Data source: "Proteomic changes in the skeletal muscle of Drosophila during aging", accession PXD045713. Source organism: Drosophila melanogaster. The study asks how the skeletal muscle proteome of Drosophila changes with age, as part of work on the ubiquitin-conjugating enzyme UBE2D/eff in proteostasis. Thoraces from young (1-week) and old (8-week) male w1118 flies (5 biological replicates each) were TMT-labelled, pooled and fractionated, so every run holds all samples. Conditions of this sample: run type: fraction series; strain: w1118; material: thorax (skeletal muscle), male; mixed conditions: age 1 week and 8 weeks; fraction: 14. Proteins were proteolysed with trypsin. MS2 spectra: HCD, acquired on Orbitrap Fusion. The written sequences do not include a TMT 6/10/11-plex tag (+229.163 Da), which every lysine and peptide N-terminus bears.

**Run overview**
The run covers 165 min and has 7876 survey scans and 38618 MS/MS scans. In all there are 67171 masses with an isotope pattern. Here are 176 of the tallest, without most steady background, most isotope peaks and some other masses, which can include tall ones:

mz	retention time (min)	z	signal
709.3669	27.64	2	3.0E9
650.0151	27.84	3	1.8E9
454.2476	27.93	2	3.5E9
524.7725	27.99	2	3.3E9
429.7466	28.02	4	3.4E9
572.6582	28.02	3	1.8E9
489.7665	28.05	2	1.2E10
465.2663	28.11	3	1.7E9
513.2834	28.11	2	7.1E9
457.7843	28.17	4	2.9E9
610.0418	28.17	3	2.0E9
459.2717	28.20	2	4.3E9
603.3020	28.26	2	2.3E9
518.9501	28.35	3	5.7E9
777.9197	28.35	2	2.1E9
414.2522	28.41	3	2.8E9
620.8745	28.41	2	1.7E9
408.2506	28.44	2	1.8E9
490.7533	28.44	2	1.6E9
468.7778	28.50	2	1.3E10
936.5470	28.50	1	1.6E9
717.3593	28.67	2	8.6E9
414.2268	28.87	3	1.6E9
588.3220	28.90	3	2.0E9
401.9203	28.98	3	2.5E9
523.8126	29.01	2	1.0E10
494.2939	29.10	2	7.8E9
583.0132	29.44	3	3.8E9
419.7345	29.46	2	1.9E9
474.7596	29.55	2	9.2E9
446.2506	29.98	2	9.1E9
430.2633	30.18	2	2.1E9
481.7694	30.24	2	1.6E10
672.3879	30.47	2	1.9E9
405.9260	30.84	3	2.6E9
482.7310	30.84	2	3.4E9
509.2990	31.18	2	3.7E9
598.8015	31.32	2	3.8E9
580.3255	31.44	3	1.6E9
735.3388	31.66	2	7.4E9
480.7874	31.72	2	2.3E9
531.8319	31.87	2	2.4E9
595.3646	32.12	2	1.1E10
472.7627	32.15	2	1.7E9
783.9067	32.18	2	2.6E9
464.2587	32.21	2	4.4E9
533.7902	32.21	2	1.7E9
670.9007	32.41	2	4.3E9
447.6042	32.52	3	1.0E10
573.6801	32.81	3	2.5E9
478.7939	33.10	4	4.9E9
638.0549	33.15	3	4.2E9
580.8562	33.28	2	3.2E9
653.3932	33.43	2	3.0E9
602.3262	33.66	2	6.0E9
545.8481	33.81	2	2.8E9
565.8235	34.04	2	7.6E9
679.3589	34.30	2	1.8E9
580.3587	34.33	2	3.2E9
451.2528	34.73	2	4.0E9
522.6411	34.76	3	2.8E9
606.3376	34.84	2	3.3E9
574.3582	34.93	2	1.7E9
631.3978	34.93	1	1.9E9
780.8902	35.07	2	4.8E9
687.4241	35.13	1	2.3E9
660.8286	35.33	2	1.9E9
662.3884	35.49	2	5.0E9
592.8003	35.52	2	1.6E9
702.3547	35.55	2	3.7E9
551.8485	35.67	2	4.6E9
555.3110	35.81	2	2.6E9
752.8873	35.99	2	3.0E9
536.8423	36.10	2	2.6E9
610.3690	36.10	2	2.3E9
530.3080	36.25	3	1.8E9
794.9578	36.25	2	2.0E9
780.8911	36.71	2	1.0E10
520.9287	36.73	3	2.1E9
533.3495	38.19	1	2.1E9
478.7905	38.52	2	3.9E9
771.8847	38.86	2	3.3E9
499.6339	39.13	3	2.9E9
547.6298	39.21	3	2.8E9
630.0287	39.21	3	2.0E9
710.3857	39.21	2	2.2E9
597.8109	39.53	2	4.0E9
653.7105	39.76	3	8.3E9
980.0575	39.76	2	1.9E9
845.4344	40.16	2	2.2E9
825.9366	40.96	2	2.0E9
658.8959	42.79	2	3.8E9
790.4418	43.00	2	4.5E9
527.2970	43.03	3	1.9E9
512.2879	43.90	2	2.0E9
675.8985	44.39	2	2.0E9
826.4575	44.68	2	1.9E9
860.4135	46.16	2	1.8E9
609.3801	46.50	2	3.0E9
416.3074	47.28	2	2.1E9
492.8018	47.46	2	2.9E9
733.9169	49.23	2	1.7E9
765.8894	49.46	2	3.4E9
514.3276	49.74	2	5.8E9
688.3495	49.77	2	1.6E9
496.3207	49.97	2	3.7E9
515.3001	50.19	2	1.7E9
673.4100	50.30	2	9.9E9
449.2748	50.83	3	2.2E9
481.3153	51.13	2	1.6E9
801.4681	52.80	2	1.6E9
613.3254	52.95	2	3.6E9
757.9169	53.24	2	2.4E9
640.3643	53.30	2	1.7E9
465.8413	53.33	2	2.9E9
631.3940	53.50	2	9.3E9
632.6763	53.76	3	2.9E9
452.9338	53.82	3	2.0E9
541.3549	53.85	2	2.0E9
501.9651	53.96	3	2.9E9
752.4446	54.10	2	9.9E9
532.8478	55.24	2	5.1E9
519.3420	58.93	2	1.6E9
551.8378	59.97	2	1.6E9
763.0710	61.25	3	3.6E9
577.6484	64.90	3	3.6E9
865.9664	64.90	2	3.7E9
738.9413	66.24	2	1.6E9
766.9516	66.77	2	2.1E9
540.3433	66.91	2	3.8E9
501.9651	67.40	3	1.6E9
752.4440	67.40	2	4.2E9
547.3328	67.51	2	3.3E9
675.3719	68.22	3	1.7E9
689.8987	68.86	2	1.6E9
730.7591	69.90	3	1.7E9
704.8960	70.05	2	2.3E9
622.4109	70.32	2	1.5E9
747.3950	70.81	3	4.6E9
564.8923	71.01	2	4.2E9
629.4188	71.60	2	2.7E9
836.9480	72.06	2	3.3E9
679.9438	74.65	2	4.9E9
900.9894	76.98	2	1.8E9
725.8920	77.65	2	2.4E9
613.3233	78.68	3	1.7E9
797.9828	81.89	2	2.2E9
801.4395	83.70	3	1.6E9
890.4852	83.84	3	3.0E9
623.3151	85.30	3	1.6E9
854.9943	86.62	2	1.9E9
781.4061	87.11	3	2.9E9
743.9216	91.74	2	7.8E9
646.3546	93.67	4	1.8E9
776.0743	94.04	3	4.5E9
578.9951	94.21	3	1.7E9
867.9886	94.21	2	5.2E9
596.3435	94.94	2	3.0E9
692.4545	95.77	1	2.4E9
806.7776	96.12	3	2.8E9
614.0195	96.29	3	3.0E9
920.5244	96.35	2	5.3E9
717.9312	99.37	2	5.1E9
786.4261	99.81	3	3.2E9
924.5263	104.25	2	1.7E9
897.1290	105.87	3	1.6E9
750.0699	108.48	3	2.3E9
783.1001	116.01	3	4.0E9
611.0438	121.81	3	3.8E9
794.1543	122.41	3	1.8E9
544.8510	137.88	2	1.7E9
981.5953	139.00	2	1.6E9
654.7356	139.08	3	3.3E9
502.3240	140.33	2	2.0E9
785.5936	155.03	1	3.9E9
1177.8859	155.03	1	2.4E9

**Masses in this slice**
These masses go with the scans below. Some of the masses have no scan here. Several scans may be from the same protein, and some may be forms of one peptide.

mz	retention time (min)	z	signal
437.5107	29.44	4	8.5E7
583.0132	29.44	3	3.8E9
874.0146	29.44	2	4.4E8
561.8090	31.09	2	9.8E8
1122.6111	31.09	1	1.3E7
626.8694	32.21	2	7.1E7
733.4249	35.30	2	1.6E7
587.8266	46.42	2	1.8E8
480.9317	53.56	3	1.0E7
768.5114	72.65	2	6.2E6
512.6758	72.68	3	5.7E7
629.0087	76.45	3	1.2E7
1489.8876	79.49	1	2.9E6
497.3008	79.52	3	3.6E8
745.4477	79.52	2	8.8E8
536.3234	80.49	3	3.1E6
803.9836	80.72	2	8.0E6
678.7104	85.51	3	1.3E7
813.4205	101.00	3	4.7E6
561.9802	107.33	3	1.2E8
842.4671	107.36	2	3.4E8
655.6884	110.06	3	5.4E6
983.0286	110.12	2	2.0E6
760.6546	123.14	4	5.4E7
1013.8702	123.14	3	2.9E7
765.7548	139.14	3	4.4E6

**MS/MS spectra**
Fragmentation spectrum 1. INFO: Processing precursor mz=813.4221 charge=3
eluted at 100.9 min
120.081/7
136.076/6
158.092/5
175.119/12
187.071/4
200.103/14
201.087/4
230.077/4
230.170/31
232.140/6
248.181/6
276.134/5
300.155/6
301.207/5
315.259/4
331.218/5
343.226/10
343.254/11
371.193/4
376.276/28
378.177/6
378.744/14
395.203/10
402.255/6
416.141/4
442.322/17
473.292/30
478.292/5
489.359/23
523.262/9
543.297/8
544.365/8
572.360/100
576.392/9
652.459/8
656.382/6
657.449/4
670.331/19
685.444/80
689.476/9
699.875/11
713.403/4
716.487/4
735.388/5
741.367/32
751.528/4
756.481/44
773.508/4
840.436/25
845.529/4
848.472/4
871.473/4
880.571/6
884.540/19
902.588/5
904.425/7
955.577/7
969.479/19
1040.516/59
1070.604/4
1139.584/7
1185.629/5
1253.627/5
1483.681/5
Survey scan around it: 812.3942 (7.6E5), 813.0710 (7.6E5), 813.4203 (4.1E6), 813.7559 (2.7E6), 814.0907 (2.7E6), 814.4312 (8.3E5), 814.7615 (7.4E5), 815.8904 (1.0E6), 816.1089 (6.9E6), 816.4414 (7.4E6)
Best hit: ATAVIAQADDNVAEVAFQYGR (prob. 0.99)
Protein: All trans-polyprenyl-diphosphate synthase PDSS1 (qless, Q9V9Z3)
Peak assignments: 120.081 [immonium F]; 136.076 [immonium Y]; 158.092 [y1-NH3]; 175.119 [y1]; 187.071 [int AD]; 200.103 [int AQ]; 201.087 [int AE]; 230.077 [int DN]; 230.170 [tag ion]; 232.140 [y2]; 276.134 [int FQ]; 300.155 [int VAE]; 301.207 [b1]; 371.193 [int AEVA]; 378.177 [y3-NH3]; 395.203 [y3]; 402.255 [b2]; 416.141 [int ADDN]; 473.292 [b3]; 523.262 [y4]; 544.365 [a4]; 572.360 [b4]; 657.449 [a5]; 670.331 [y5]; 685.444 [b5]; 741.367 [y6]; 756.481 [b6]; 840.436 [y7]; 884.540 [b7]; 955.577 [b8]; 969.479 [y8]; 1040.516 [y9]; 1070.604 [b9]; 1139.584 [y10]; 1185.629 [b10]; 1253.627 [y11]; 1483.681 [y13]

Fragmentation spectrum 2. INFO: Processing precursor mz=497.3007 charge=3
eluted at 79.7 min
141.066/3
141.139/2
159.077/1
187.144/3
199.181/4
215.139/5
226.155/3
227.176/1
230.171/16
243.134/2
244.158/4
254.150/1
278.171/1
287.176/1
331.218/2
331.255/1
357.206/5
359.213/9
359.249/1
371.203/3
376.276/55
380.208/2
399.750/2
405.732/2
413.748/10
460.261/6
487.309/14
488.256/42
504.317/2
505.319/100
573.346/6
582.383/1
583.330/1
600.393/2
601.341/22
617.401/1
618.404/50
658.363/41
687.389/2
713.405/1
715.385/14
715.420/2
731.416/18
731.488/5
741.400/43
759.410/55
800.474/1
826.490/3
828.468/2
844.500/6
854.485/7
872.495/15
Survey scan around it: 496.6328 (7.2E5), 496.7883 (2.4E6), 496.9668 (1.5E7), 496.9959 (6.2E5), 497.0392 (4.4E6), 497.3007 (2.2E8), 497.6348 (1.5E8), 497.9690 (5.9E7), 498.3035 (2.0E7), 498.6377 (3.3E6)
Best hit: EEIGTLLEK (prob. 0.99)
Protein: Eukaryotic translation elongation factor 2 (eEF2, P13060)
Peak assignments: 141.066 [int GT-H2O]; 159.077 [int GT]; 187.144 [int TL-CO]; 199.181 [int LL-CO]; 215.139 [int TL]; 227.176 [int LL]; 230.171 [tag ion]; 243.134 [int EI]; 244.158 [y2-H2O 2+]; 331.218 [a1]; 359.213 [b1]; 359.249 [y1-NH3]; 376.276 [y1]; 460.261 [a2]; 487.309 [y2-H2O]; 488.256 [b2]; 505.319 [y2]; 573.346 [a3]; 583.330 [b3-H2O]; 600.393 [y3-H2O]; 601.341 [b3]; 618.404 [y3]; 658.363 [b4]; 731.416 [a5]; 731.488 [y4]; 741.400 [b5-H2O]; 759.410 [b5]; 844.500 [a6]; 854.485 [b6-H2O]; 872.495 [b6]

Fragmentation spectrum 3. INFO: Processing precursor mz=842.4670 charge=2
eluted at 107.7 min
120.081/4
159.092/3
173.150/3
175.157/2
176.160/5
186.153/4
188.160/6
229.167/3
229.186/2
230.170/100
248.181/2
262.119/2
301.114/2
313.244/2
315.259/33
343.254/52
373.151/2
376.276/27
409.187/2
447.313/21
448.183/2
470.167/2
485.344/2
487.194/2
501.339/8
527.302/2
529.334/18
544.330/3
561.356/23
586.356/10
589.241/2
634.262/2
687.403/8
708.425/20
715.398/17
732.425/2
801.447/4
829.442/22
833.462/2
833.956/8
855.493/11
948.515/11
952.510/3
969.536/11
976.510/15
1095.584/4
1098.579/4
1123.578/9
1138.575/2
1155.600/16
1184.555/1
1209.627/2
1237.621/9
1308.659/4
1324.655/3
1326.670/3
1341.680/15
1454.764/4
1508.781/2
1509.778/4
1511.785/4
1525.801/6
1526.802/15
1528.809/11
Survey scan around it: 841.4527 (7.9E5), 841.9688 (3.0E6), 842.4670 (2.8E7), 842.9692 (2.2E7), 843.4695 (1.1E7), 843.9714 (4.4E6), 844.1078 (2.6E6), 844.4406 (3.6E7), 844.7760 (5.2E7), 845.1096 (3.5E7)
Best hit: LWGENFFNAK (prob. 0.99)
Protein: Eukaryotic translation elongation factor 2 (eEF2, P13060)
Peak assignments: 120.081 [immonium F]; 159.092 [immonium W]; 230.170 [tag ion]; 262.119 [int NF]; 301.114 [int GEN]; 315.259 [a1]; 343.254 [b1]; 373.151 [int WGE]; 376.276 [y1]; 409.187 [int NFF]; 447.313 [y2]; 448.183 [int GENF]; 487.194 [int WGEN]; 501.339 [a2]; 529.334 [b2]; 544.330 [y3-NH3]; 561.356 [y3]; 586.356 [b3]; 687.403 [a4]; 708.425 [y4]; 715.398 [b4]; 801.447 [a5]; 829.442 [b5]; 833.462 [precursor-H2O 2+]; 833.956 [precursor-NH3 2+]; 855.493 [y5]; 948.515 [a6]; 952.510 [y6-NH3]; 969.536 [y6]; 976.510 [b6]; 1095.584 [a7]; 1098.579 [y7]; 1123.578 [b7]; 1138.575 [y8-NH3]; 1155.600 [y8]; 1209.627 [a8]; 1237.621 [b8]; 1308.659 [b9]; 1324.655 [y9-NH3]; 1341.680 [y9]

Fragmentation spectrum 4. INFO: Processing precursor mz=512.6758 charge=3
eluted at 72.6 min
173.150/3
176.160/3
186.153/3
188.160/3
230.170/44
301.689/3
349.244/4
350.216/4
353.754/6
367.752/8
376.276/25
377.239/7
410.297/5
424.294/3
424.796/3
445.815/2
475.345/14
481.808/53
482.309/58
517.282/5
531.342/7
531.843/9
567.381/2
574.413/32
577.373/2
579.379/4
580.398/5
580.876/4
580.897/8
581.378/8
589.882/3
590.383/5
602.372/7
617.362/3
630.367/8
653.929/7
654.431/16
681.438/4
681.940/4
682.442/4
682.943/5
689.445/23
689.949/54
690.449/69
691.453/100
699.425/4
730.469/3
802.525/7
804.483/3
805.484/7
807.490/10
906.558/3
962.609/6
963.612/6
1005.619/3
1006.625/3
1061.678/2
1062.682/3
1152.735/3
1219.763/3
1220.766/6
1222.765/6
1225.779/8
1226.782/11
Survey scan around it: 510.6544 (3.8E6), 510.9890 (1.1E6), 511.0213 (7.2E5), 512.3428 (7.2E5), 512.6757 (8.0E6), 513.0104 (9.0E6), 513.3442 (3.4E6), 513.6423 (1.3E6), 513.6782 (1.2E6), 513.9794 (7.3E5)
Best hit: FKIDVVK (prob. 0.99)
Protein: Eukaryotic translation elongation factor 2 (eEF2, P13060)
Peak assignments: 230.170 [tag ion]; 349.244 [a1]; 367.752 [b2 2+]; 376.276 [y1]; 377.239 [b1]; 424.294 [b3 2+]; 424.796 [b3 2+ isotope]; 475.345 [y2]; 481.808 [b4 2+]; 482.309 [b4 2+ isotope]; 531.342 [b5 2+]; 531.843 [b5 2+ isotope]; 574.413 [y3]; 580.398 [y6 2+]; 580.876 [b6 2+]; 689.445 [y4]; 802.525 [y5]; 962.609 [b4]; 963.612 [b4 isotope]; 1061.678 [b5]; 1062.682 [b5 isotope]

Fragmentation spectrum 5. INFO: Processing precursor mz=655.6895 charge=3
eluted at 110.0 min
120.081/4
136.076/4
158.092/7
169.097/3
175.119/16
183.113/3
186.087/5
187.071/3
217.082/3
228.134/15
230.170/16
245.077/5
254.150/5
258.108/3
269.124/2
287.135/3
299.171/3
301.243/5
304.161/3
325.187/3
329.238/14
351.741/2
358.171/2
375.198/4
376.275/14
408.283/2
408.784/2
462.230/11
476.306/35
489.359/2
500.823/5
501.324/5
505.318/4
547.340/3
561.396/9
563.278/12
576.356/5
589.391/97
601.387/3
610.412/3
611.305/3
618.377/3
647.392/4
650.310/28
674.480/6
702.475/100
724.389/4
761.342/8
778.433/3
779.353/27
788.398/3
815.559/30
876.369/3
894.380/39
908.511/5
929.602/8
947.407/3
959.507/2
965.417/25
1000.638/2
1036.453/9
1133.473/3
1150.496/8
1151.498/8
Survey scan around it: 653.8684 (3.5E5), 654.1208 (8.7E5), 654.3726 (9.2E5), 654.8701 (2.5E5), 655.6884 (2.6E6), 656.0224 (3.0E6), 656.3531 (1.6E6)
Best hit: VFLILNAADESTSAER (prob. 0.99)
Protein: Alpha-mannosidase (LManV, Q9VLI0)
Peak assignments: 120.081 [immonium F]; 158.092 [y1-NH3]; 175.119 [y1]; 186.087 [int NA]; 187.071 [int AD]; 217.082 [int ES]; 228.134 [int LN]; 230.170 [tag ion]; 245.077 [int DE]; 258.108 [int AAD]; 287.135 [y2-NH3]; 299.171 [int LNA]; 301.243 [a1]; 304.161 [y2]; 329.238 [b1]; 358.171 [y3-NH3]; 375.198 [y3]; 462.230 [y4]; 476.306 [b2]; 561.396 [a3]; 563.278 [y5]; 589.391 [b3]; 650.310 [y6]; 674.480 [a4]; 702.475 [b4]; 761.342 [y7-H2O]; 779.353 [y7]; 815.559 [b5]; 876.369 [y8-H2O]; 894.380 [y8]; 929.602 [b6]; 947.407 [y9-H2O]; 965.417 [y9]; 1000.638 [b7]; 1036.453 [y10]; 1133.473 [y11-NH3]; 1150.496 [y11]; 1151.498 [y11 isotope]

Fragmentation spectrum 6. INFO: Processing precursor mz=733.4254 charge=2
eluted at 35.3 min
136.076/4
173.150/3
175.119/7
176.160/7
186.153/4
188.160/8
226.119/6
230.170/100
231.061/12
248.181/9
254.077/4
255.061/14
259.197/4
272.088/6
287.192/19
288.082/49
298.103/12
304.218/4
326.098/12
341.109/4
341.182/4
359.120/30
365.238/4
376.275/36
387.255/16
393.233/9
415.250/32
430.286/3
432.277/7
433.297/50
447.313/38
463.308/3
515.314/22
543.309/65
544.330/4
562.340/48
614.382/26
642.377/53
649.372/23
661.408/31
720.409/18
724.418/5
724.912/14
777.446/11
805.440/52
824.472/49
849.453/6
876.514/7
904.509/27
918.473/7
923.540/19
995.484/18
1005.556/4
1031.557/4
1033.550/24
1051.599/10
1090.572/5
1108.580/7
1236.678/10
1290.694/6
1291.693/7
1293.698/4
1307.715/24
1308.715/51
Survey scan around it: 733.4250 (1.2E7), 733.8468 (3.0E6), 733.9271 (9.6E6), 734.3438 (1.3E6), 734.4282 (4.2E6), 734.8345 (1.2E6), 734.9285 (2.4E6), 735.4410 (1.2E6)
Best hit: GQQVYVEGK (prob. 0.99)
Protein: RE74901p (CG14220, Q8MS11)
Peak assignments: 136.076 [immonium Y]; 230.170 [tag ion]; 259.197 [a1]; 287.192 [b1]; 376.275 [y1]; 387.255 [a2]; 415.250 [b2]; 433.297 [y2]; 515.314 [a3]; 543.309 [b3]; 544.330 [y3-H2O]; 562.340 [y3]; 614.382 [a4]; 642.377 [b4]; 661.408 [y4]; 724.418 [precursor-H2O 2+]; 724.912 [precursor-NH3 2+]; 777.446 [a5]; 805.440 [b5]; 824.472 [y5]; 876.514 [a6]; 904.509 [b6]; 923.540 [y6]; 1005.556 [a7]; 1033.550 [b7]; 1051.599 [y7]; 1090.572 [b8]

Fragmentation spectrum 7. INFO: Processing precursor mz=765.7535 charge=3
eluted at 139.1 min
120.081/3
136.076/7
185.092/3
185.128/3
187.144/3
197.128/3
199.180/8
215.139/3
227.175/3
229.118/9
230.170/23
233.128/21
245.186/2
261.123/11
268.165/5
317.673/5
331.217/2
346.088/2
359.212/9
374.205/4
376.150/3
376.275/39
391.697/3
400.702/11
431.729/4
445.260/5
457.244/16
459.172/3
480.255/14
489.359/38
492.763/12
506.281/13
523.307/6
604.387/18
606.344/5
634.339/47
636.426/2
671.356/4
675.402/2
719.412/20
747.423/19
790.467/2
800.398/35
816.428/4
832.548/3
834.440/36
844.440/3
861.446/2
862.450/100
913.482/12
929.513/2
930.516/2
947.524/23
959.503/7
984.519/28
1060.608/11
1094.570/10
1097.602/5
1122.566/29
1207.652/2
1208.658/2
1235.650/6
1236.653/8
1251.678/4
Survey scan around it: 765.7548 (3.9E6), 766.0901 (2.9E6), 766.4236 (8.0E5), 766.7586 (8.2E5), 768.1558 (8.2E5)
Best hit: EFQIDPYIILDDDLK (prob. 0.99)
Protein: All trans-polyprenyl-diphosphate synthase PDSS1 (qless, Q9V9Z3)
Peak assignments: 120.081 [immonium F]; 136.076 [immonium Y]; 199.180 [int II-CO]; 227.175 [int II]; 229.118 [int ID]; 230.170 [tag ion]; 233.128 [int PY-CO]; 245.186 [y2 2+]; 261.123 [int PY]; 331.217 [a1]; 346.088 [int DDD]; 359.212 [b1]; 374.205 [int PYI]; 376.150 [int DPY]; 376.275 [y1]; 459.172 [int LDDD]; 489.359 [y2]; 506.281 [b2]; 604.387 [y3]; 606.344 [a3]; 634.339 [b3]; 719.412 [y4]; 747.423 [b4]; 816.428 [y5-H2O]; 834.440 [y5]; 844.440 [b5-H2O]; 862.450 [b5]; 929.513 [y6-H2O]; 930.516 [y6-H2O isotope]; 947.524 [y6]; 959.503 [b6]; 1060.608 [y7]; 1094.570 [a7]; 1122.566 [b7]; 1207.652 [a8]; 1208.658 [a8 isotope]; 1235.650 [b8]; 1236.653 [b8 isotope]

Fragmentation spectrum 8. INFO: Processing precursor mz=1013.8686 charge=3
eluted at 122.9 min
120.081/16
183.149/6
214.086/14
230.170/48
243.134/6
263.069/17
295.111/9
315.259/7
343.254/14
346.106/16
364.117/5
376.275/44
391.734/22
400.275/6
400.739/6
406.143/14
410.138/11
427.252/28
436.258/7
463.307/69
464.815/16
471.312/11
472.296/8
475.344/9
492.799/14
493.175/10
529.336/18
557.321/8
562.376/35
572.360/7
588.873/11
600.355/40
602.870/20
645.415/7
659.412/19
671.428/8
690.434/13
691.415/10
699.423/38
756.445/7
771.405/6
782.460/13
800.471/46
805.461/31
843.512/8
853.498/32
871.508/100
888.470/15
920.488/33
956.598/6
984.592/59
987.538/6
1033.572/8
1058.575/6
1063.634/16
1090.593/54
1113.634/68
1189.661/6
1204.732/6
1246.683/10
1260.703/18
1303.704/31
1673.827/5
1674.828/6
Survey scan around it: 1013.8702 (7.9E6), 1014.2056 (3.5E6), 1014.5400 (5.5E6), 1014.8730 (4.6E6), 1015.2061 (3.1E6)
Best hit: LGAEVTAIEFM[Oxidation]DTIGGVGIDNEVSK (prob. 0.99)
Protein: Dihydrolipoyl dehydrogenase (Dld, Q9VVL7)
Peak assignments: 120.081 [immonium F]; 230.170 [tag ion]; 243.134 [int IE]; 263.069 [int M[Oxidation]D]; 295.111 [int FM[Oxidation]]; 315.259 [a1]; 343.254 [b1]; 346.106 [int M[Oxidation]DT-H2O]; 364.117 [int M[Oxidation]DT]; 376.275 [y1]; 400.275 [b2]; 410.138 [int FM[Oxidation]D]; 463.307 [y2]; 471.312 [b3]; 562.376 [y3]; 572.360 [a4]; 600.355 [b4]; 671.428 [a5]; 691.415 [y4]; 699.423 [b5]; 782.460 [b6-H2O]; 800.471 [b6]; 805.461 [y5]; 843.512 [a7]; 853.498 [b7-H2O]; 871.508 [b7]; 920.488 [y6]; 956.598 [a8]; 984.592 [b8]; 1033.572 [y7]; 1090.593 [y8]; 1113.634 [b9]; 1189.661 [y9]; 1246.683 [y10]; 1260.703 [b10]; 1303.704 [y11]

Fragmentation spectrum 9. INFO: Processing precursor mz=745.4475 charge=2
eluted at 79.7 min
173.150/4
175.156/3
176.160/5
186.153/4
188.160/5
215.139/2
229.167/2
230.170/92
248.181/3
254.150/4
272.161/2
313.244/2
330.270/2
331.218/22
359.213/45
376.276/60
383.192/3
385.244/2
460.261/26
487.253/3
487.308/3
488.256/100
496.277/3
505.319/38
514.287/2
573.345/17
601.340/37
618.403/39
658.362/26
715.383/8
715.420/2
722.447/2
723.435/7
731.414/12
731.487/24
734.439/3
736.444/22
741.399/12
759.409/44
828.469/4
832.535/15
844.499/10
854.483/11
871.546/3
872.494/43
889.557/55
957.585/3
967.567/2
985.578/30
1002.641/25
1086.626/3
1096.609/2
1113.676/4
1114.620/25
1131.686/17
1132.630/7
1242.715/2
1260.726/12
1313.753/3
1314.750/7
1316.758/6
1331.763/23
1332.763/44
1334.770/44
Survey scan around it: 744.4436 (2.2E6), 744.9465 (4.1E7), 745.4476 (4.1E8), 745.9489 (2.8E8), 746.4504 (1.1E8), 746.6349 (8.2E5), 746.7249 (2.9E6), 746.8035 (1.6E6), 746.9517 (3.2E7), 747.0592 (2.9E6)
The same neutral mass as scan 2, in a different charge state and at about the same time. Recurring here: that scan's b3, b4, b5, b6, y1, y2, y3 and y4.
Best hit: EEIGTLLEK (prob. 0.99)
Protein: Eukaryotic translation elongation factor 2 (eEF2, P13060)
Peak assignments: 215.139 [int TL]; 230.170 [tag ion]; 254.150 [int IGT-H2O]; 272.161 [int IGT]; 331.218 [a1]; 359.213 [b1]; 376.276 [y1]; 385.244 [int IGTL]; 460.261 [a2]; 487.308 [y2-H2O]; 488.256 [b2]; 505.319 [y2]; 573.345 [a3]; 601.340 [b3]; 618.403 [y3]; 658.362 [b4]; 731.414 [a5]; 731.487 [y4]; 736.444 [precursor-H2O 2+]; 741.399 [b5-H2O]; 759.409 [b5]; 832.535 [y5]; 844.499 [a6]; 854.483 [b6-H2O]; 871.546 [y6-H2O]; 872.494 [b6]; 889.557 [y6]; 957.585 [a7]; 967.567 [b7-H2O]; 985.578 [b7]; 1002.641 [y7]; 1086.626 [a8]; 1096.609 [b8-H2O]; 1113.676 [y8-H2O]; 1114.620 [b8]; 1131.686 [y8]

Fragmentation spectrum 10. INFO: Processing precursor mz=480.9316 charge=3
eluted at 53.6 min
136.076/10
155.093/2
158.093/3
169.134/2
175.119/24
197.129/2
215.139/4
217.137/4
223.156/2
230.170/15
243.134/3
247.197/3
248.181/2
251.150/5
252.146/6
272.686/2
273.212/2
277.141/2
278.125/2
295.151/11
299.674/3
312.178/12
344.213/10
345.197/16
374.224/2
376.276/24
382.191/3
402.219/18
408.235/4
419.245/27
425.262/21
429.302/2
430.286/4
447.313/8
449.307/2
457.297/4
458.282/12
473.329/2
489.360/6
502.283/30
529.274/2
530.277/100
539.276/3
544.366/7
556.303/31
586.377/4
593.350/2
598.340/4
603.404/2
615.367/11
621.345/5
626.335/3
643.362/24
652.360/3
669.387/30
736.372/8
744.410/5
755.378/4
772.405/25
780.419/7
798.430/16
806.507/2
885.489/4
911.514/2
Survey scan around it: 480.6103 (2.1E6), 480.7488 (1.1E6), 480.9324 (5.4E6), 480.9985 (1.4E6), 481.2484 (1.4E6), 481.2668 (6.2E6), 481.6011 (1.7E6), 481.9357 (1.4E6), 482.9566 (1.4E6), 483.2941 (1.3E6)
Best hit: DGQIELMLHR (prob. 0.99)
Protein: Alpha-mannosidase (LManV, Q9VLI0)
Peak assignments: 158.093 [y1-NH3]; 175.119 [y1]; 215.139 [int IE-CO]; 223.156 [int LH-CO]; 230.170 [tag ion]; 243.134 [int IE]; 251.150 [int LH]; 295.151 [y2-NH3]; 312.178 [y2]; 345.197 [b1]; 374.224 [a2]; 382.191 [int MLH]; 402.219 [b2]; 408.235 [y3-NH3]; 425.262 [y3]; 502.283 [a3]; 530.277 [b3]; 539.276 [y4-NH3]; 556.303 [y4]; 615.367 [a4]; 626.335 [b4-NH3]; 643.362 [b4]; 652.360 [y5-NH3]; 669.387 [y5]; 744.410 [a5]; 755.378 [b5-NH3]; 772.405 [b5]; 780.419 [y6-H2O]; 798.430 [y6]; 885.489 [b6]; 911.514 [y7]

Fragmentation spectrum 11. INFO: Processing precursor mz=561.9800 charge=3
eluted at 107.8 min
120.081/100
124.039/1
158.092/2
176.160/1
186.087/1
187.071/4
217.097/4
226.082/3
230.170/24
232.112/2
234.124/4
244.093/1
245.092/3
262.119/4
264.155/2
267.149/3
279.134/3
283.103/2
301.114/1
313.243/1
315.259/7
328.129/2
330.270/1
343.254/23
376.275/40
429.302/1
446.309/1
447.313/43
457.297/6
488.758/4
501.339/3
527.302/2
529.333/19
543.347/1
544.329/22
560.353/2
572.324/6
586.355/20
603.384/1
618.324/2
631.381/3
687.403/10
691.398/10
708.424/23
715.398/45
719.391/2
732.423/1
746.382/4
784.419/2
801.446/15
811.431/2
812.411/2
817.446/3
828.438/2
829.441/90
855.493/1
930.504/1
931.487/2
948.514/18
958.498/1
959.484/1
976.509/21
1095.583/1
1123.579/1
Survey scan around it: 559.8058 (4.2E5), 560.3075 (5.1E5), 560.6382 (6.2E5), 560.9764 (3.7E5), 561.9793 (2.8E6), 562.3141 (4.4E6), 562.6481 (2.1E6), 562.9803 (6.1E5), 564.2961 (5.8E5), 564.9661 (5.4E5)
The same neutral mass as scan 3, at another charge and at about the same time. Recurring here: that scan's b4, b5, b6, b7, y1, y2, y4 and y5.
Best hit: LWGENFFNAK (prob. 0.99)
Protein: Eukaryotic translation elongation factor 2 (eEF2, P13060)
Peak assignments: 120.081 [immonium F]; 158.092 [int NA-CO]; 186.087 [int NA]; 187.071 [int GE]; 226.082 [int EN-H2O]; 230.170 [tag ion]; 234.124 [int NF-CO]; 244.093 [int EN]; 262.119 [int NF]; 283.103 [int GEN-H2O]; 301.114 [int GEN]; 315.259 [a1]; 343.254 [b1]; 376.275 [y1]; 429.302 [y2-H2O]; 447.313 [y2]; 501.339 [a2]; 529.333 [b2]; 543.347 [y3-H2O]; 544.329 [y3-NH3]; 586.355 [b3]; 687.403 [a4]; 691.398 [y4-NH3]; 708.424 [y4]; 715.398 [b4]; 801.446 [a5]; 811.431 [b5-H2O]; 812.411 [b5-NH3]; 829.441 [b5]; 855.493 [y5]; 948.514 [a6]; 958.498 [b6-H2O]; 959.484 [b6-NH3]; 976.509 [b6]; 1095.583 [a7]; 1123.579 [b7]

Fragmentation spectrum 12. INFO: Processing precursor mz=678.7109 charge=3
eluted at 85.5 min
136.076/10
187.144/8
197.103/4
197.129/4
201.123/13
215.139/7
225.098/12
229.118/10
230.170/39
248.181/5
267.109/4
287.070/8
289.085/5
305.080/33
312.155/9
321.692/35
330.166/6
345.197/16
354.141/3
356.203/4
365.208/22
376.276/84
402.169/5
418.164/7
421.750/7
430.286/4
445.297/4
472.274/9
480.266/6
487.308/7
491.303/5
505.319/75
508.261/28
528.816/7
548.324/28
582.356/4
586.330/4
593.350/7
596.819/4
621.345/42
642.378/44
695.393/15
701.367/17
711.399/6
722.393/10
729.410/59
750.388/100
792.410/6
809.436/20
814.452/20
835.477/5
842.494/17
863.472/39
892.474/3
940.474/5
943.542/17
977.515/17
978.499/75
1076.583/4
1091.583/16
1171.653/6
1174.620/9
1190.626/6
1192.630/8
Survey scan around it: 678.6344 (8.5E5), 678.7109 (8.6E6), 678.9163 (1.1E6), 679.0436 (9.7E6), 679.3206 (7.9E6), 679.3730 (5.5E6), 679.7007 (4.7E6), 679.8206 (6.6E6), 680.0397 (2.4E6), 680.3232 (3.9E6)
Best hit: DYLELDLTLSHEK (prob. 0.99)
Protein: Reticulon-like protein (Rtnl1, E1JHT6)
Peak assignments: 136.076 [immonium Y]; 187.144 [int LT-CO]; 197.103 [int SH-CO]; 197.129 [int LT-H2O]; 201.123 [int LS]; 215.139 [int LT]; 225.098 [int SH]; 229.118 [int LD]; 230.170 [tag ion]; 267.109 [int HE]; 312.155 [int DLT-H2O]; 321.692 [y3 2+]; 330.166 [int DLT]; 345.197 [b1]; 354.141 [int SHE]; 356.203 [y4-H2O 2+]; 365.208 [y4 2+]; 376.276 [y1]; 421.750 [y5 2+]; 472.274 [y6 2+]; 480.266 [a2]; 487.308 [y2-H2O]; 505.319 [y2]; 508.261 [b2]; 528.816 [y7 2+]; 586.330 [y8 2+]; 593.350 [a3]; 621.345 [b3]; 642.378 [y3]; 711.399 [y4-H2O]; 722.393 [a4]; 729.410 [y4]; 750.388 [b4]; 835.477 [a5]; 842.494 [y5]; 863.472 [b5]; 943.542 [y6]; 978.499 [b6]; 1091.583 [b7]; 1171.653 [y8]; 1174.620 [b8-H2O]; 1192.630 [b8]

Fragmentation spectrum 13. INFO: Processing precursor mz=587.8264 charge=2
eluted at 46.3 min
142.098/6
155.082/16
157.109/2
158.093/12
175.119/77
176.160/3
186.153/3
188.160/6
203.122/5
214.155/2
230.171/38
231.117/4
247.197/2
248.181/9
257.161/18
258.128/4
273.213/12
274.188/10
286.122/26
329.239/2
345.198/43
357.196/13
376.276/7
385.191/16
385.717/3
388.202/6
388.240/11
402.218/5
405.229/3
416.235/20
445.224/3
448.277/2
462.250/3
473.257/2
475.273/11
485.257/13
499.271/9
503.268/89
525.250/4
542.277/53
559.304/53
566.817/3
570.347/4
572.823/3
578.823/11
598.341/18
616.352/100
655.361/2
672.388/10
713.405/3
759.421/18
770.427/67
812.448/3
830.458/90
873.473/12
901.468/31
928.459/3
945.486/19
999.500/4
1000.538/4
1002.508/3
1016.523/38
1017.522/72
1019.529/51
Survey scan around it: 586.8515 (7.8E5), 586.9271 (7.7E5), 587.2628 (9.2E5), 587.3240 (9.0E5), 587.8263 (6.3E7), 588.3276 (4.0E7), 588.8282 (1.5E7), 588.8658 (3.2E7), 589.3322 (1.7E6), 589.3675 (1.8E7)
Best hit: DASIPGMVR (prob. 0.99)
Protein: Isoform H of Methionine-R-sulfoxide reductase B1 (SelR, Q8INK9-7)
Peak assignments: 155.082 [int PG]; 157.109 [y1-H2O]; 158.093 [y1-NH3]; 175.119 [y1]; 203.122 [int MV-CO]; 230.171 [tag ion]; 231.117 [int MV]; 257.161 [y2-NH3]; 274.188 [y2]; 286.122 [int PGM]; 345.198 [b1]; 385.191 [int PGMV]; 388.202 [y3-NH3]; 388.240 [a2]; 405.229 [y3]; 416.235 [b2]; 445.224 [y4-NH3]; 462.250 [y4]; 475.273 [a3]; 485.257 [b3-H2O]; 503.268 [b3]; 542.277 [y5-NH3]; 559.304 [y5]; 578.823 [precursor-H2O 2+]; 598.341 [b4-H2O]; 616.352 [b4]; 655.361 [y6-NH3]; 672.388 [y6]; 713.405 [b5]; 759.421 [y7]; 770.427 [b6]; 812.448 [y8-H2O]; 830.458 [y8]; 873.473 [a7]; 901.468 [b7]; 1000.538 [b8]

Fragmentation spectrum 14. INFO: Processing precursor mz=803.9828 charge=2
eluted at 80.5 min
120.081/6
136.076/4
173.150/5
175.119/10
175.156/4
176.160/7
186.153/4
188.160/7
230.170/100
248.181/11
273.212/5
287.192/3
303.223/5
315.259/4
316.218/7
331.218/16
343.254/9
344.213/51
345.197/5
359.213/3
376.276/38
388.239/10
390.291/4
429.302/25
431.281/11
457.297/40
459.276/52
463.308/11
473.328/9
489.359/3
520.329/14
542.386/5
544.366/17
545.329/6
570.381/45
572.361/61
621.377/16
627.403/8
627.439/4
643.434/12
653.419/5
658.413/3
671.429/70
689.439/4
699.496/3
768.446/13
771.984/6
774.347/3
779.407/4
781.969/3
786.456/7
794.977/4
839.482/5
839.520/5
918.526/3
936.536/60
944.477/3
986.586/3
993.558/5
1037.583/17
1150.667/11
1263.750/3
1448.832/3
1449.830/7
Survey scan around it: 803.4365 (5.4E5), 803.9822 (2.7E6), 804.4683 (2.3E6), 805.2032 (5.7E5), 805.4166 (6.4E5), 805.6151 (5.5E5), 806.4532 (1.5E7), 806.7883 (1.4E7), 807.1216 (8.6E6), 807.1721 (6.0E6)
Best hit: NILTPAFTGSK (prob. 0.99)
Protein: Probable cytochrome P450 9h1 (Cyp9h1, Q9V6H1)
Peak assignments: 120.081 [immonium F]; 230.170 [tag ion]; 316.218 [a1]; 344.213 [b1]; 376.276 [y1]; 429.302 [a2]; 457.297 [b2]; 463.308 [y2]; 520.329 [y3]; 542.386 [a3]; 570.381 [b3]; 621.377 [y4]; 643.434 [a4]; 653.419 [b4-H2O]; 671.429 [b4]; 768.446 [y5]; 794.977 [precursor-H2O 2+]; 839.482 [y6]; 839.520 [b6]; 918.526 [y7-H2O]; 936.536 [y7]; 986.586 [b7]; 1037.583 [y8]; 1150.667 [y9]; 1263.750 [y10]

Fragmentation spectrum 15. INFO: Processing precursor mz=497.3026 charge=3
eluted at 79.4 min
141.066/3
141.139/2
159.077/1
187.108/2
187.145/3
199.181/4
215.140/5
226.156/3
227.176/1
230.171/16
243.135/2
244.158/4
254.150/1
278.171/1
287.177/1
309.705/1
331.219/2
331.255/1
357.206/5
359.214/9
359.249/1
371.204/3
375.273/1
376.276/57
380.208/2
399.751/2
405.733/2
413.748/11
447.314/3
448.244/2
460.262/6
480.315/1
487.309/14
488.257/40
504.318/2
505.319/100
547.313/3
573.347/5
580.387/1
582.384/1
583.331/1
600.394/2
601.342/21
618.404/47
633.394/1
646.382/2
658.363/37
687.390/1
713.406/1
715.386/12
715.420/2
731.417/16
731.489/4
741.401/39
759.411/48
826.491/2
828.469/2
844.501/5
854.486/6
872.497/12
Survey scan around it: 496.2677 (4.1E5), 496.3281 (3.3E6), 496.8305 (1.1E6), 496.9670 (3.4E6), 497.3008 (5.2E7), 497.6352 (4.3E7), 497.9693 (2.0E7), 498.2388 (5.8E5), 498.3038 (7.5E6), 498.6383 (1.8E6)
Same neutral mass as scan 9, in a different charge state and at about the same time. The peaks in common include scan 9's b3, b4, b5, b6, y1, y2, y3 and y4.
Best hit: EEIGTLLEK (prob. 0.99)
Protein: Eukaryotic translation elongation factor 2 (eEF2, P13060)
Peak assignments: 141.066 [int GT-H2O]; 159.077 [int GT]; 187.145 [int TL-CO]; 199.181 [int LL-CO]; 215.140 [int TL]; 227.176 [int LL]; 230.171 [tag ion]; 243.135 [int EI]; 244.158 [y2-H2O 2+]; 309.705 [y3 2+]; 331.219 [a1]; 359.214 [b1]; 359.249 [y1-NH3]; 376.276 [y1]; 460.262 [a2]; 487.309 [y2-H2O]; 488.257 [b2]; 505.319 [y2]; 573.347 [a3]; 583.331 [b3-H2O]; 600.394 [y3-H2O]; 601.342 [b3]; 618.404 [y3]; 658.363 [b4]; 731.417 [a5]; 731.489 [y4]; 741.401 [b5-H2O]; 759.411 [b5]; 844.501 [a6]; 854.486 [b6-H2O]; 872.497 [b6]

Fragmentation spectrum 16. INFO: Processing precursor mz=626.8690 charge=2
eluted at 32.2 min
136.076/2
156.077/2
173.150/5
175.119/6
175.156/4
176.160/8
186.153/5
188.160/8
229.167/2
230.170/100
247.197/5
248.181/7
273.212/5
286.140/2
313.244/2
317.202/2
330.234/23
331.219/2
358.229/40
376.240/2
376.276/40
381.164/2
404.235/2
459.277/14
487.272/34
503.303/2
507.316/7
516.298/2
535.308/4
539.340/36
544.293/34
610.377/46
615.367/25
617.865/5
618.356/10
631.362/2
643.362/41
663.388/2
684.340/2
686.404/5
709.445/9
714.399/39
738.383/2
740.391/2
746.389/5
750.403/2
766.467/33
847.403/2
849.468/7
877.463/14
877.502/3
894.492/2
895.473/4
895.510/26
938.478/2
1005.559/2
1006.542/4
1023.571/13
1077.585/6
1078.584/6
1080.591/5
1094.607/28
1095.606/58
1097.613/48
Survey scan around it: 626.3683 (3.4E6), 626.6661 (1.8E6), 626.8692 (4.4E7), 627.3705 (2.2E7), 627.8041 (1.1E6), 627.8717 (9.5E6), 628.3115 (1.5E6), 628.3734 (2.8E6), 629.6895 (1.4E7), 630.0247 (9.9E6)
Best hit: QEGVAYK (prob. 0.99)
Protein: Dihydrolipoyl dehydrogenase (Dld, Q9VVL7)
Peak assignments: 136.076 [immonium Y]; 230.170 [tag ion]; 286.140 [int EGV]; 330.234 [a1]; 358.229 [b1]; 376.276 [y1]; 459.277 [a2]; 487.272 [b2]; 516.298 [a3]; 539.340 [y2]; 544.293 [b3]; 610.377 [y3]; 615.367 [a4]; 617.865 [precursor-H2O 2+]; 618.356 [precursor-NH3 2+]; 643.362 [b4]; 686.404 [a5]; 709.445 [y4]; 714.399 [b5]; 766.467 [y5]; 849.468 [a6]; 877.463 [b6]; 877.502 [y6-H2O]; 895.510 [y6]

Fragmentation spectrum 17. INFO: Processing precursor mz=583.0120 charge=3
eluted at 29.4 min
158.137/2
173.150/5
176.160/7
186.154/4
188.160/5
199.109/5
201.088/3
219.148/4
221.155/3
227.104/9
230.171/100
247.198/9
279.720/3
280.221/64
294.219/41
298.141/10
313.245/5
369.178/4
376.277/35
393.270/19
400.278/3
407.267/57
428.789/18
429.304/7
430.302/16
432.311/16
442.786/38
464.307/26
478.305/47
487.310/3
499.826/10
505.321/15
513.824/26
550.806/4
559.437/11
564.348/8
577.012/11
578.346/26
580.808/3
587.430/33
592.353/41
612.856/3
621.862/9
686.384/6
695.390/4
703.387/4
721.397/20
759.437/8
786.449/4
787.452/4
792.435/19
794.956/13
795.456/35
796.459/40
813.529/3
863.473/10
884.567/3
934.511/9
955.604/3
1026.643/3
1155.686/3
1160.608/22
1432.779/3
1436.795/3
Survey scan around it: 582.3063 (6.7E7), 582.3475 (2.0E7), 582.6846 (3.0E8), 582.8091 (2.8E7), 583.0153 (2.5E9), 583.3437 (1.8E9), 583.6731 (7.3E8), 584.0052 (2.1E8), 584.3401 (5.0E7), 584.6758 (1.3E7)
Best hit: KPEAAAESEK (prob. 0.99)
Protein: Reticulon-like protein (Rtnl1, E1JHT6)
Peak assignments: 199.109 [int PE-CO]; 201.088 [int EA]; 227.104 [int PE]; 230.171 [tag ion]; 294.219 [b1 2+]; 298.141 [int PEA]; 369.178 [int PEAA]; 376.277 [y1]; 407.267 [b3 2+]; 442.786 [b4 2+]; 478.305 [b5 2+]; 487.310 [y2-H2O]; 505.321 [y2]; 513.824 [b6 2+]; 559.437 [a1]; 577.012 [precursor-H2O 3+]; 578.346 [b7 2+]; 580.808 [y9 2+]; 587.430 [b1]; 592.353 [y3]; 612.856 [b8-H2O 2+]; 621.862 [b8 2+]; 686.384 [b9 2+]; 703.387 [y4-H2O]; 721.397 [y4]; 792.435 [y5]; 813.529 [b3]; 863.473 [y6]; 884.567 [b4]; 934.511 [y7]; 955.604 [b5]; 1026.643 [b6]; 1155.686 [b7]; 1160.608 [y9]

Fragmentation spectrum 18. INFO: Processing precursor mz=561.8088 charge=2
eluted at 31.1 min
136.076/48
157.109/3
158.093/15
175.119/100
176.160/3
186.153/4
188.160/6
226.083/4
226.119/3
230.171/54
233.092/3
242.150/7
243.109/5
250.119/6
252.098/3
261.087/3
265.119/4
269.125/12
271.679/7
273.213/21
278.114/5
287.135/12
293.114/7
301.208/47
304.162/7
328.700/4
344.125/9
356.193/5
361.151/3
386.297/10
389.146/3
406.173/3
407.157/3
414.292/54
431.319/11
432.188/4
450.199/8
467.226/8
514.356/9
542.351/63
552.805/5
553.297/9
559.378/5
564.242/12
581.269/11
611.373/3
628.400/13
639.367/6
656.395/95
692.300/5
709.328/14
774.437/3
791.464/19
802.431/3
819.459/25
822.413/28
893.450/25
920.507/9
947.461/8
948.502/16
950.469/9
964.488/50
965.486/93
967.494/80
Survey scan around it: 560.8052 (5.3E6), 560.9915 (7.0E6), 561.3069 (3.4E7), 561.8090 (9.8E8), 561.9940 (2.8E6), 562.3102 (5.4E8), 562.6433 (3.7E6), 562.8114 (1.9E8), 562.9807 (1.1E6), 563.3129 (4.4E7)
Best hit: ALQNYER (prob. 0.99)
Protein: cAMP-dependent protein kinase type II regulatory subunit (Pka-R2, P81900)
Peak assignments: 136.076 [immonium Y]; 157.109 [y1-H2O]; 158.093 [y1-NH3]; 175.119 [y1]; 230.171 [tag ion]; 242.150 [int LQ]; 243.109 [int QN]; 250.119 [int NY-CO]; 265.119 [int YE-CO]; 273.213 [a1]; 278.114 [int NY]; 287.135 [y2-NH3]; 293.114 [int YE]; 301.208 [b1]; 304.162 [y2]; 356.193 [int LQN]; 386.297 [a2]; 389.146 [int NYE-H2O]; 406.173 [int QNY]; 407.157 [int NYE]; 414.292 [b2]; 450.199 [y3-NH3]; 467.226 [y3]; 514.356 [a3]; 542.351 [b3]; 552.805 [precursor-H2O 2+]; 553.297 [precursor-NH3 2+]; 564.242 [y4-NH3]; 581.269 [y4]; 628.400 [a4]; 639.367 [b4-NH3]; 656.395 [b4]; 692.300 [y5-NH3]; 709.328 [y5]; 791.464 [a5]; 802.431 [b5-NH3]; 819.459 [b5]; 822.413 [y6]; 920.507 [a6]; 948.502 [b6]

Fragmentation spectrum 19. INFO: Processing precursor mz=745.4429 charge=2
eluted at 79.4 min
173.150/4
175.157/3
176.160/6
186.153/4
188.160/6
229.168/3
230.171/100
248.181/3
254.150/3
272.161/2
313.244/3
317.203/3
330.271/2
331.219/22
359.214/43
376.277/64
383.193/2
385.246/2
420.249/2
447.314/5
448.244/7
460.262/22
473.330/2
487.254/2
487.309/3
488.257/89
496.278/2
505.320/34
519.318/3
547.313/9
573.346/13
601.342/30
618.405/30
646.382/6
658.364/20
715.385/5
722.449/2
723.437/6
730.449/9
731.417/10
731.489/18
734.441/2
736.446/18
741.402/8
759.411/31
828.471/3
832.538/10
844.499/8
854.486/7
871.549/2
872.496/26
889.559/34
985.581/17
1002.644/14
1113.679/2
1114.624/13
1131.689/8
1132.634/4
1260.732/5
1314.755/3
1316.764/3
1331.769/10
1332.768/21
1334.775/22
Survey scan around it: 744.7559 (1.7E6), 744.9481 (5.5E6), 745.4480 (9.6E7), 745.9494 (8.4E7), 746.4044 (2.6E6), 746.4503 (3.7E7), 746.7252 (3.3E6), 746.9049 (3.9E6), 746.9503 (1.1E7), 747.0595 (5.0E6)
The same neutral mass as scan 2, at another charge and at about the same time. The peaks in common include scan 2's b3, b4, b5, b6, y1, y2, y3 and y4.
Best hit: EEIGTLLEK (prob. 0.90)
Protein: Eukaryotic translation elongation factor 2 (eEF2, P13060)
Peak assignments: 230.171 [tag ion]; 254.150 [int IGT-H2O]; 272.161 [int IGT]; 331.219 [a1]; 359.214 [b1]; 376.277 [y1]; 385.246 [int IGTL]; 460.262 [a2]; 487.309 [y2-H2O]; 488.257 [b2]; 505.320 [y2]; 573.346 [a3]; 601.342 [b3]; 618.405 [y3]; 658.364 [b4]; 731.417 [a5]; 731.489 [y4]; 736.446 [precursor-H2O 2+]; 741.402 [b5-H2O]; 759.411 [b5]; 832.538 [y5]; 844.499 [a6]; 854.486 [b6-H2O]; 871.549 [y6-H2O]; 872.496 [b6]; 889.559 [y6]; 985.581 [b7]; 1002.644 [y7]; 1113.679 [y8-H2O]; 1114.624 [b8]; 1131.689 [y8]

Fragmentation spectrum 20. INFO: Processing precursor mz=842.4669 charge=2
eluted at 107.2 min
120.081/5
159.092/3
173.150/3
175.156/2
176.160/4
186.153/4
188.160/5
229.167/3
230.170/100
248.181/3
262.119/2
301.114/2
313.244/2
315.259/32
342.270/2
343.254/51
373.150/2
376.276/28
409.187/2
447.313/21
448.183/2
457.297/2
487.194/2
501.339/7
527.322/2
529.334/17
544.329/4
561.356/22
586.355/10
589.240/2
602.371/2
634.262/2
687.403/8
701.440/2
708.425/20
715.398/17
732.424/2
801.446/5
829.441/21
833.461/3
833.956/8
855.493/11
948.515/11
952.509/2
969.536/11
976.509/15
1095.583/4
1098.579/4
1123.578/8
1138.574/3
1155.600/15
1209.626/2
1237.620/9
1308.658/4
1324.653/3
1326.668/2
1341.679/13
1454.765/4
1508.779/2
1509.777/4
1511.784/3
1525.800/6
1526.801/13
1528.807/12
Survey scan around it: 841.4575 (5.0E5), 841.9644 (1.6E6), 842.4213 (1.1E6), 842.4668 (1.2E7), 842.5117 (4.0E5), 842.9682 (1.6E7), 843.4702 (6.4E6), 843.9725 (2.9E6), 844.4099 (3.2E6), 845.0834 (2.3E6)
Same precursor as scan 3. Recurring here: that scan's y2, y3, y4, y5, y6, y7, y8 and y9.
Best hit: LWGENFFNAK (prob. 0.99)
Protein: Eukaryotic translation elongation factor 2 (eEF2, P13060)
Peak assignments: 120.081 [immonium F]; 159.092 [immonium W]; 230.170 [tag ion]; 262.119 [int NF]; 301.114 [int GEN]; 315.259 [a1]; 343.254 [b1]; 373.150 [int WGE]; 376.276 [y1]; 409.187 [int NFF]; 447.313 [y2]; 448.183 [int GENF]; 487.194 [int WGEN]; 501.339 [a2]; 529.334 [b2]; 544.329 [y3-NH3]; 561.356 [y3]; 586.355 [b3]; 687.403 [a4]; 708.425 [y4]; 715.398 [b4]; 801.446 [a5]; 829.441 [b5]; 833.461 [precursor-H2O 2+]; 833.956 [precursor-NH3 2+]; 855.493 [y5]; 948.515 [a6]; 952.509 [y6-NH3]; 969.536 [y6]; 976.509 [b6]; 1095.583 [a7]; 1098.579 [y7]; 1123.578 [b7]; 1138.574 [y8-NH3]; 1155.600 [y8]; 1209.626 [a8]; 1237.620 [b8]; 1308.658 [b9]; 1324.653 [y9-NH3]; 1341.679 [y9]

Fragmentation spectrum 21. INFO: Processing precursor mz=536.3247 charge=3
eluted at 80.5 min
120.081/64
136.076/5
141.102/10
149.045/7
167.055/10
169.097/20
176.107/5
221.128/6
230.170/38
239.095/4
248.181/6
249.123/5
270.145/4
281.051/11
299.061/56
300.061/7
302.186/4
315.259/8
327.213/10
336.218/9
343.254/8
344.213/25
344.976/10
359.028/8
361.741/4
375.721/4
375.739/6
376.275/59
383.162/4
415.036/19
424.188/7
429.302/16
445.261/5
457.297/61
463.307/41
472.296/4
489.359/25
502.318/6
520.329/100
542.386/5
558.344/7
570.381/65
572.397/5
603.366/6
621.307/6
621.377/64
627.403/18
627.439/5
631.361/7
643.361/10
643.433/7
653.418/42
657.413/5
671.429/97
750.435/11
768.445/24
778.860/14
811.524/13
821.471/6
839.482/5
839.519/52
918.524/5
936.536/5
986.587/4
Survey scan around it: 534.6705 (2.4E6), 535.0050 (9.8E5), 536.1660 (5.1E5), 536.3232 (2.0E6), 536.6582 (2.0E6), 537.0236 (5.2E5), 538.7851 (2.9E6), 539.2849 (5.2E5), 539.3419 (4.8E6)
Same neutral mass as scan 14, at another charge and at about the same time. The peaks in common include that scan's b7, y1, y2, y3, y4, y5, y6 and y7.
Best hit: NILTPAFTGSK (prob. 0.99)
Protein: Probable cytochrome P450 9h1 (Cyp9h1, Q9V6H1)
Peak assignments: 120.081 [immonium F]; 141.102 [int PA-CO]; 169.097 [int PA]; 221.128 [int FT-CO]; 230.170 [tag ion]; 249.123 [int FT]; 270.145 [int TPA]; 302.186 [y4-H2O 2+]; 344.213 [b1]; 375.721 [y5-H2O 2+]; 376.275 [y1]; 429.302 [a2]; 457.297 [b2]; 463.307 [y2]; 502.318 [y3-H2O]; 520.329 [y3]; 542.386 [a3]; 570.381 [b3]; 603.366 [y4-H2O]; 621.377 [y4]; 643.433 [a4]; 653.418 [b4-H2O]; 671.429 [b4]; 750.435 [y5-H2O]; 768.445 [y5]; 811.524 [a6]; 821.471 [y6-H2O]; 839.482 [y6]; 839.519 [b6]; 918.524 [y7-H2O]; 936.536 [y7]; 986.587 [b7]

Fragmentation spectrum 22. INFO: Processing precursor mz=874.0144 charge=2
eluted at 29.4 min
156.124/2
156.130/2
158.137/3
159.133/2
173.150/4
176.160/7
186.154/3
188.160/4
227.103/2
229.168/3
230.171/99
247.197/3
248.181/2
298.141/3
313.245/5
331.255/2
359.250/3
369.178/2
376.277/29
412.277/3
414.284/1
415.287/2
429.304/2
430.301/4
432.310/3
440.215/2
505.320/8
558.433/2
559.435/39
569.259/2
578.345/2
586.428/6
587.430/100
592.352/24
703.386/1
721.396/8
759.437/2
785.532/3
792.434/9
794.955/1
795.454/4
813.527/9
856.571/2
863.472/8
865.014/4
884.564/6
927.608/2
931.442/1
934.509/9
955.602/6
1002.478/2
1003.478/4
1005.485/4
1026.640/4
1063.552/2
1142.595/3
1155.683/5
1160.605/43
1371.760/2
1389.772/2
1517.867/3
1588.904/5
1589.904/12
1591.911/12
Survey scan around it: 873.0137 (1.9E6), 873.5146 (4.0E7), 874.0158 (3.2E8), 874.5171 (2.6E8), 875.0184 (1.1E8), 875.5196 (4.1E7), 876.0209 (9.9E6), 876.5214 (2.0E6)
The same neutral mass as scan 17, in a different charge state and at about the same time. Recurring here: scan 17's y1, y2, y3, y4, y5, y6, y7 and y9.
Best hit: KPEAAAESEK (prob. 0.99)
Protein: Reticulon-like protein (Rtnl1, E1JHT6)
Peak assignments: 227.103 [int PE]; 230.171 [tag ion]; 298.141 [int PEA]; 359.250 [y1-NH3]; 369.178 [int PEAA]; 376.277 [y1]; 440.215 [int PEAAA]; 505.320 [y2]; 559.435 [a1]; 569.259 [int PEAAAE]; 578.345 [b7 2+]; 587.430 [b1]; 592.352 [y3]; 703.386 [y4-H2O]; 721.396 [y4]; 785.532 [a3]; 792.434 [y5]; 813.527 [b3]; 856.571 [a4]; 863.472 [y6]; 865.014 [precursor-H2O 2+]; 884.564 [b4]; 927.608 [a5]; 934.509 [y7]; 955.602 [b5]; 1026.640 [b6]; 1063.552 [y8]; 1142.595 [y9-H2O]; 1155.683 [b7]; 1160.605 [y9]; 1371.760 [b9]

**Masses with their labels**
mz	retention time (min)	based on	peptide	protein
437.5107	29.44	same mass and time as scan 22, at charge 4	KPEAAAESEK	Rtnl1
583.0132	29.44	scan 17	KPEAAAESEK	Rtnl1
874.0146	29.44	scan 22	KPEAAAESEK	Rtnl1
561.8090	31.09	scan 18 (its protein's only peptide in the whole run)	ALQNYER	Pka-R2 (rests on one peptide)
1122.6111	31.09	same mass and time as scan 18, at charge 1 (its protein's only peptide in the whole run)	ALQNYER	Pka-R2 (rests on one peptide)
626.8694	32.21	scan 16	QEGVAYK	Dld
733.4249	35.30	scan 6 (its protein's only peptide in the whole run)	GQQVYVEGK	RE74901p (Q8MS11) (rests on one peptide)
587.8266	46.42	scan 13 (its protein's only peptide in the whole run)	DASIPGMVR	SelR (rests on one peptide)
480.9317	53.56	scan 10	DGQIELMLHR	LManV
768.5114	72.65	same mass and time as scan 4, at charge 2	FKIDVVK	eEF2
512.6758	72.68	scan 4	FKIDVVK	eEF2
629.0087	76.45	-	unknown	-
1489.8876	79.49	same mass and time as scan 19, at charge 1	EEIGTLLEK	eEF2
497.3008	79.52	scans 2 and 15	EEIGTLLEK	eEF2
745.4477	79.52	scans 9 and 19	EEIGTLLEK	eEF2
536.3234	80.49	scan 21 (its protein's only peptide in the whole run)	NILTPAFTGSK	Cyp9h1 (rests on one peptide)
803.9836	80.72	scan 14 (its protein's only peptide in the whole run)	NILTPAFTGSK	Cyp9h1 (rests on one peptide)
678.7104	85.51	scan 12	DYLELDLTLSHEK	Rtnl1
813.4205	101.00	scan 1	ATAVIAQADDNVAEVAFQYGR	qless
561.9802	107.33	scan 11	LWGENFFNAK	eEF2
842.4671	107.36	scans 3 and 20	LWGENFFNAK	eEF2
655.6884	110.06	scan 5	VFLILNAADESTSAER	LManV
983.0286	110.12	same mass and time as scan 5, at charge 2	VFLILNAADESTSAER	LManV
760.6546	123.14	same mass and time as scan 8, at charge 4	LGAEVTAIEFM[Oxidation]DTIGGVGIDNEVSK	Dld
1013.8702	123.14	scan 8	LGAEVTAIEFM[Oxidation]DTIGGVGIDNEVSK	Dld
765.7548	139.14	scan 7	EFQIDPYIILDDDLK	qless

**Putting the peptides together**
- Scans 1 and 7: 2 peptides of All trans-polyprenyl-diphosphate synthase PDSS1 (qless, Q9V9Z3). These scans cover residues 108-122 and 298-318 of its 436 residues.
- Scans 2, 3, 4, 9, 11, 15, 19 and 20: 3 peptides of Eukaryotic translation elongation factor 2 (eEF2, P13060). These scans cover residues 239-245, 250-259 and 296-304 of its 844 residues.
- Scans 5 and 10: 2 peptides of Alpha-mannosidase (LManV, Q9VLI0). These scans cover residues 777-786 and 815-830 of its 982 residues.
- Scans 8 and 16: 2 peptides of Dihydrolipoyl dehydrogenase (Dld, Q9VVL7). These scans cover residues 231-255 and 406-412 of its 504 residues.
- Scans 12, 17 and 22: 2 peptides of Reticulon-like protein (Rtnl1, E1JHT6). These scans cover residues 481-493 and 596-605 of its 607 residues.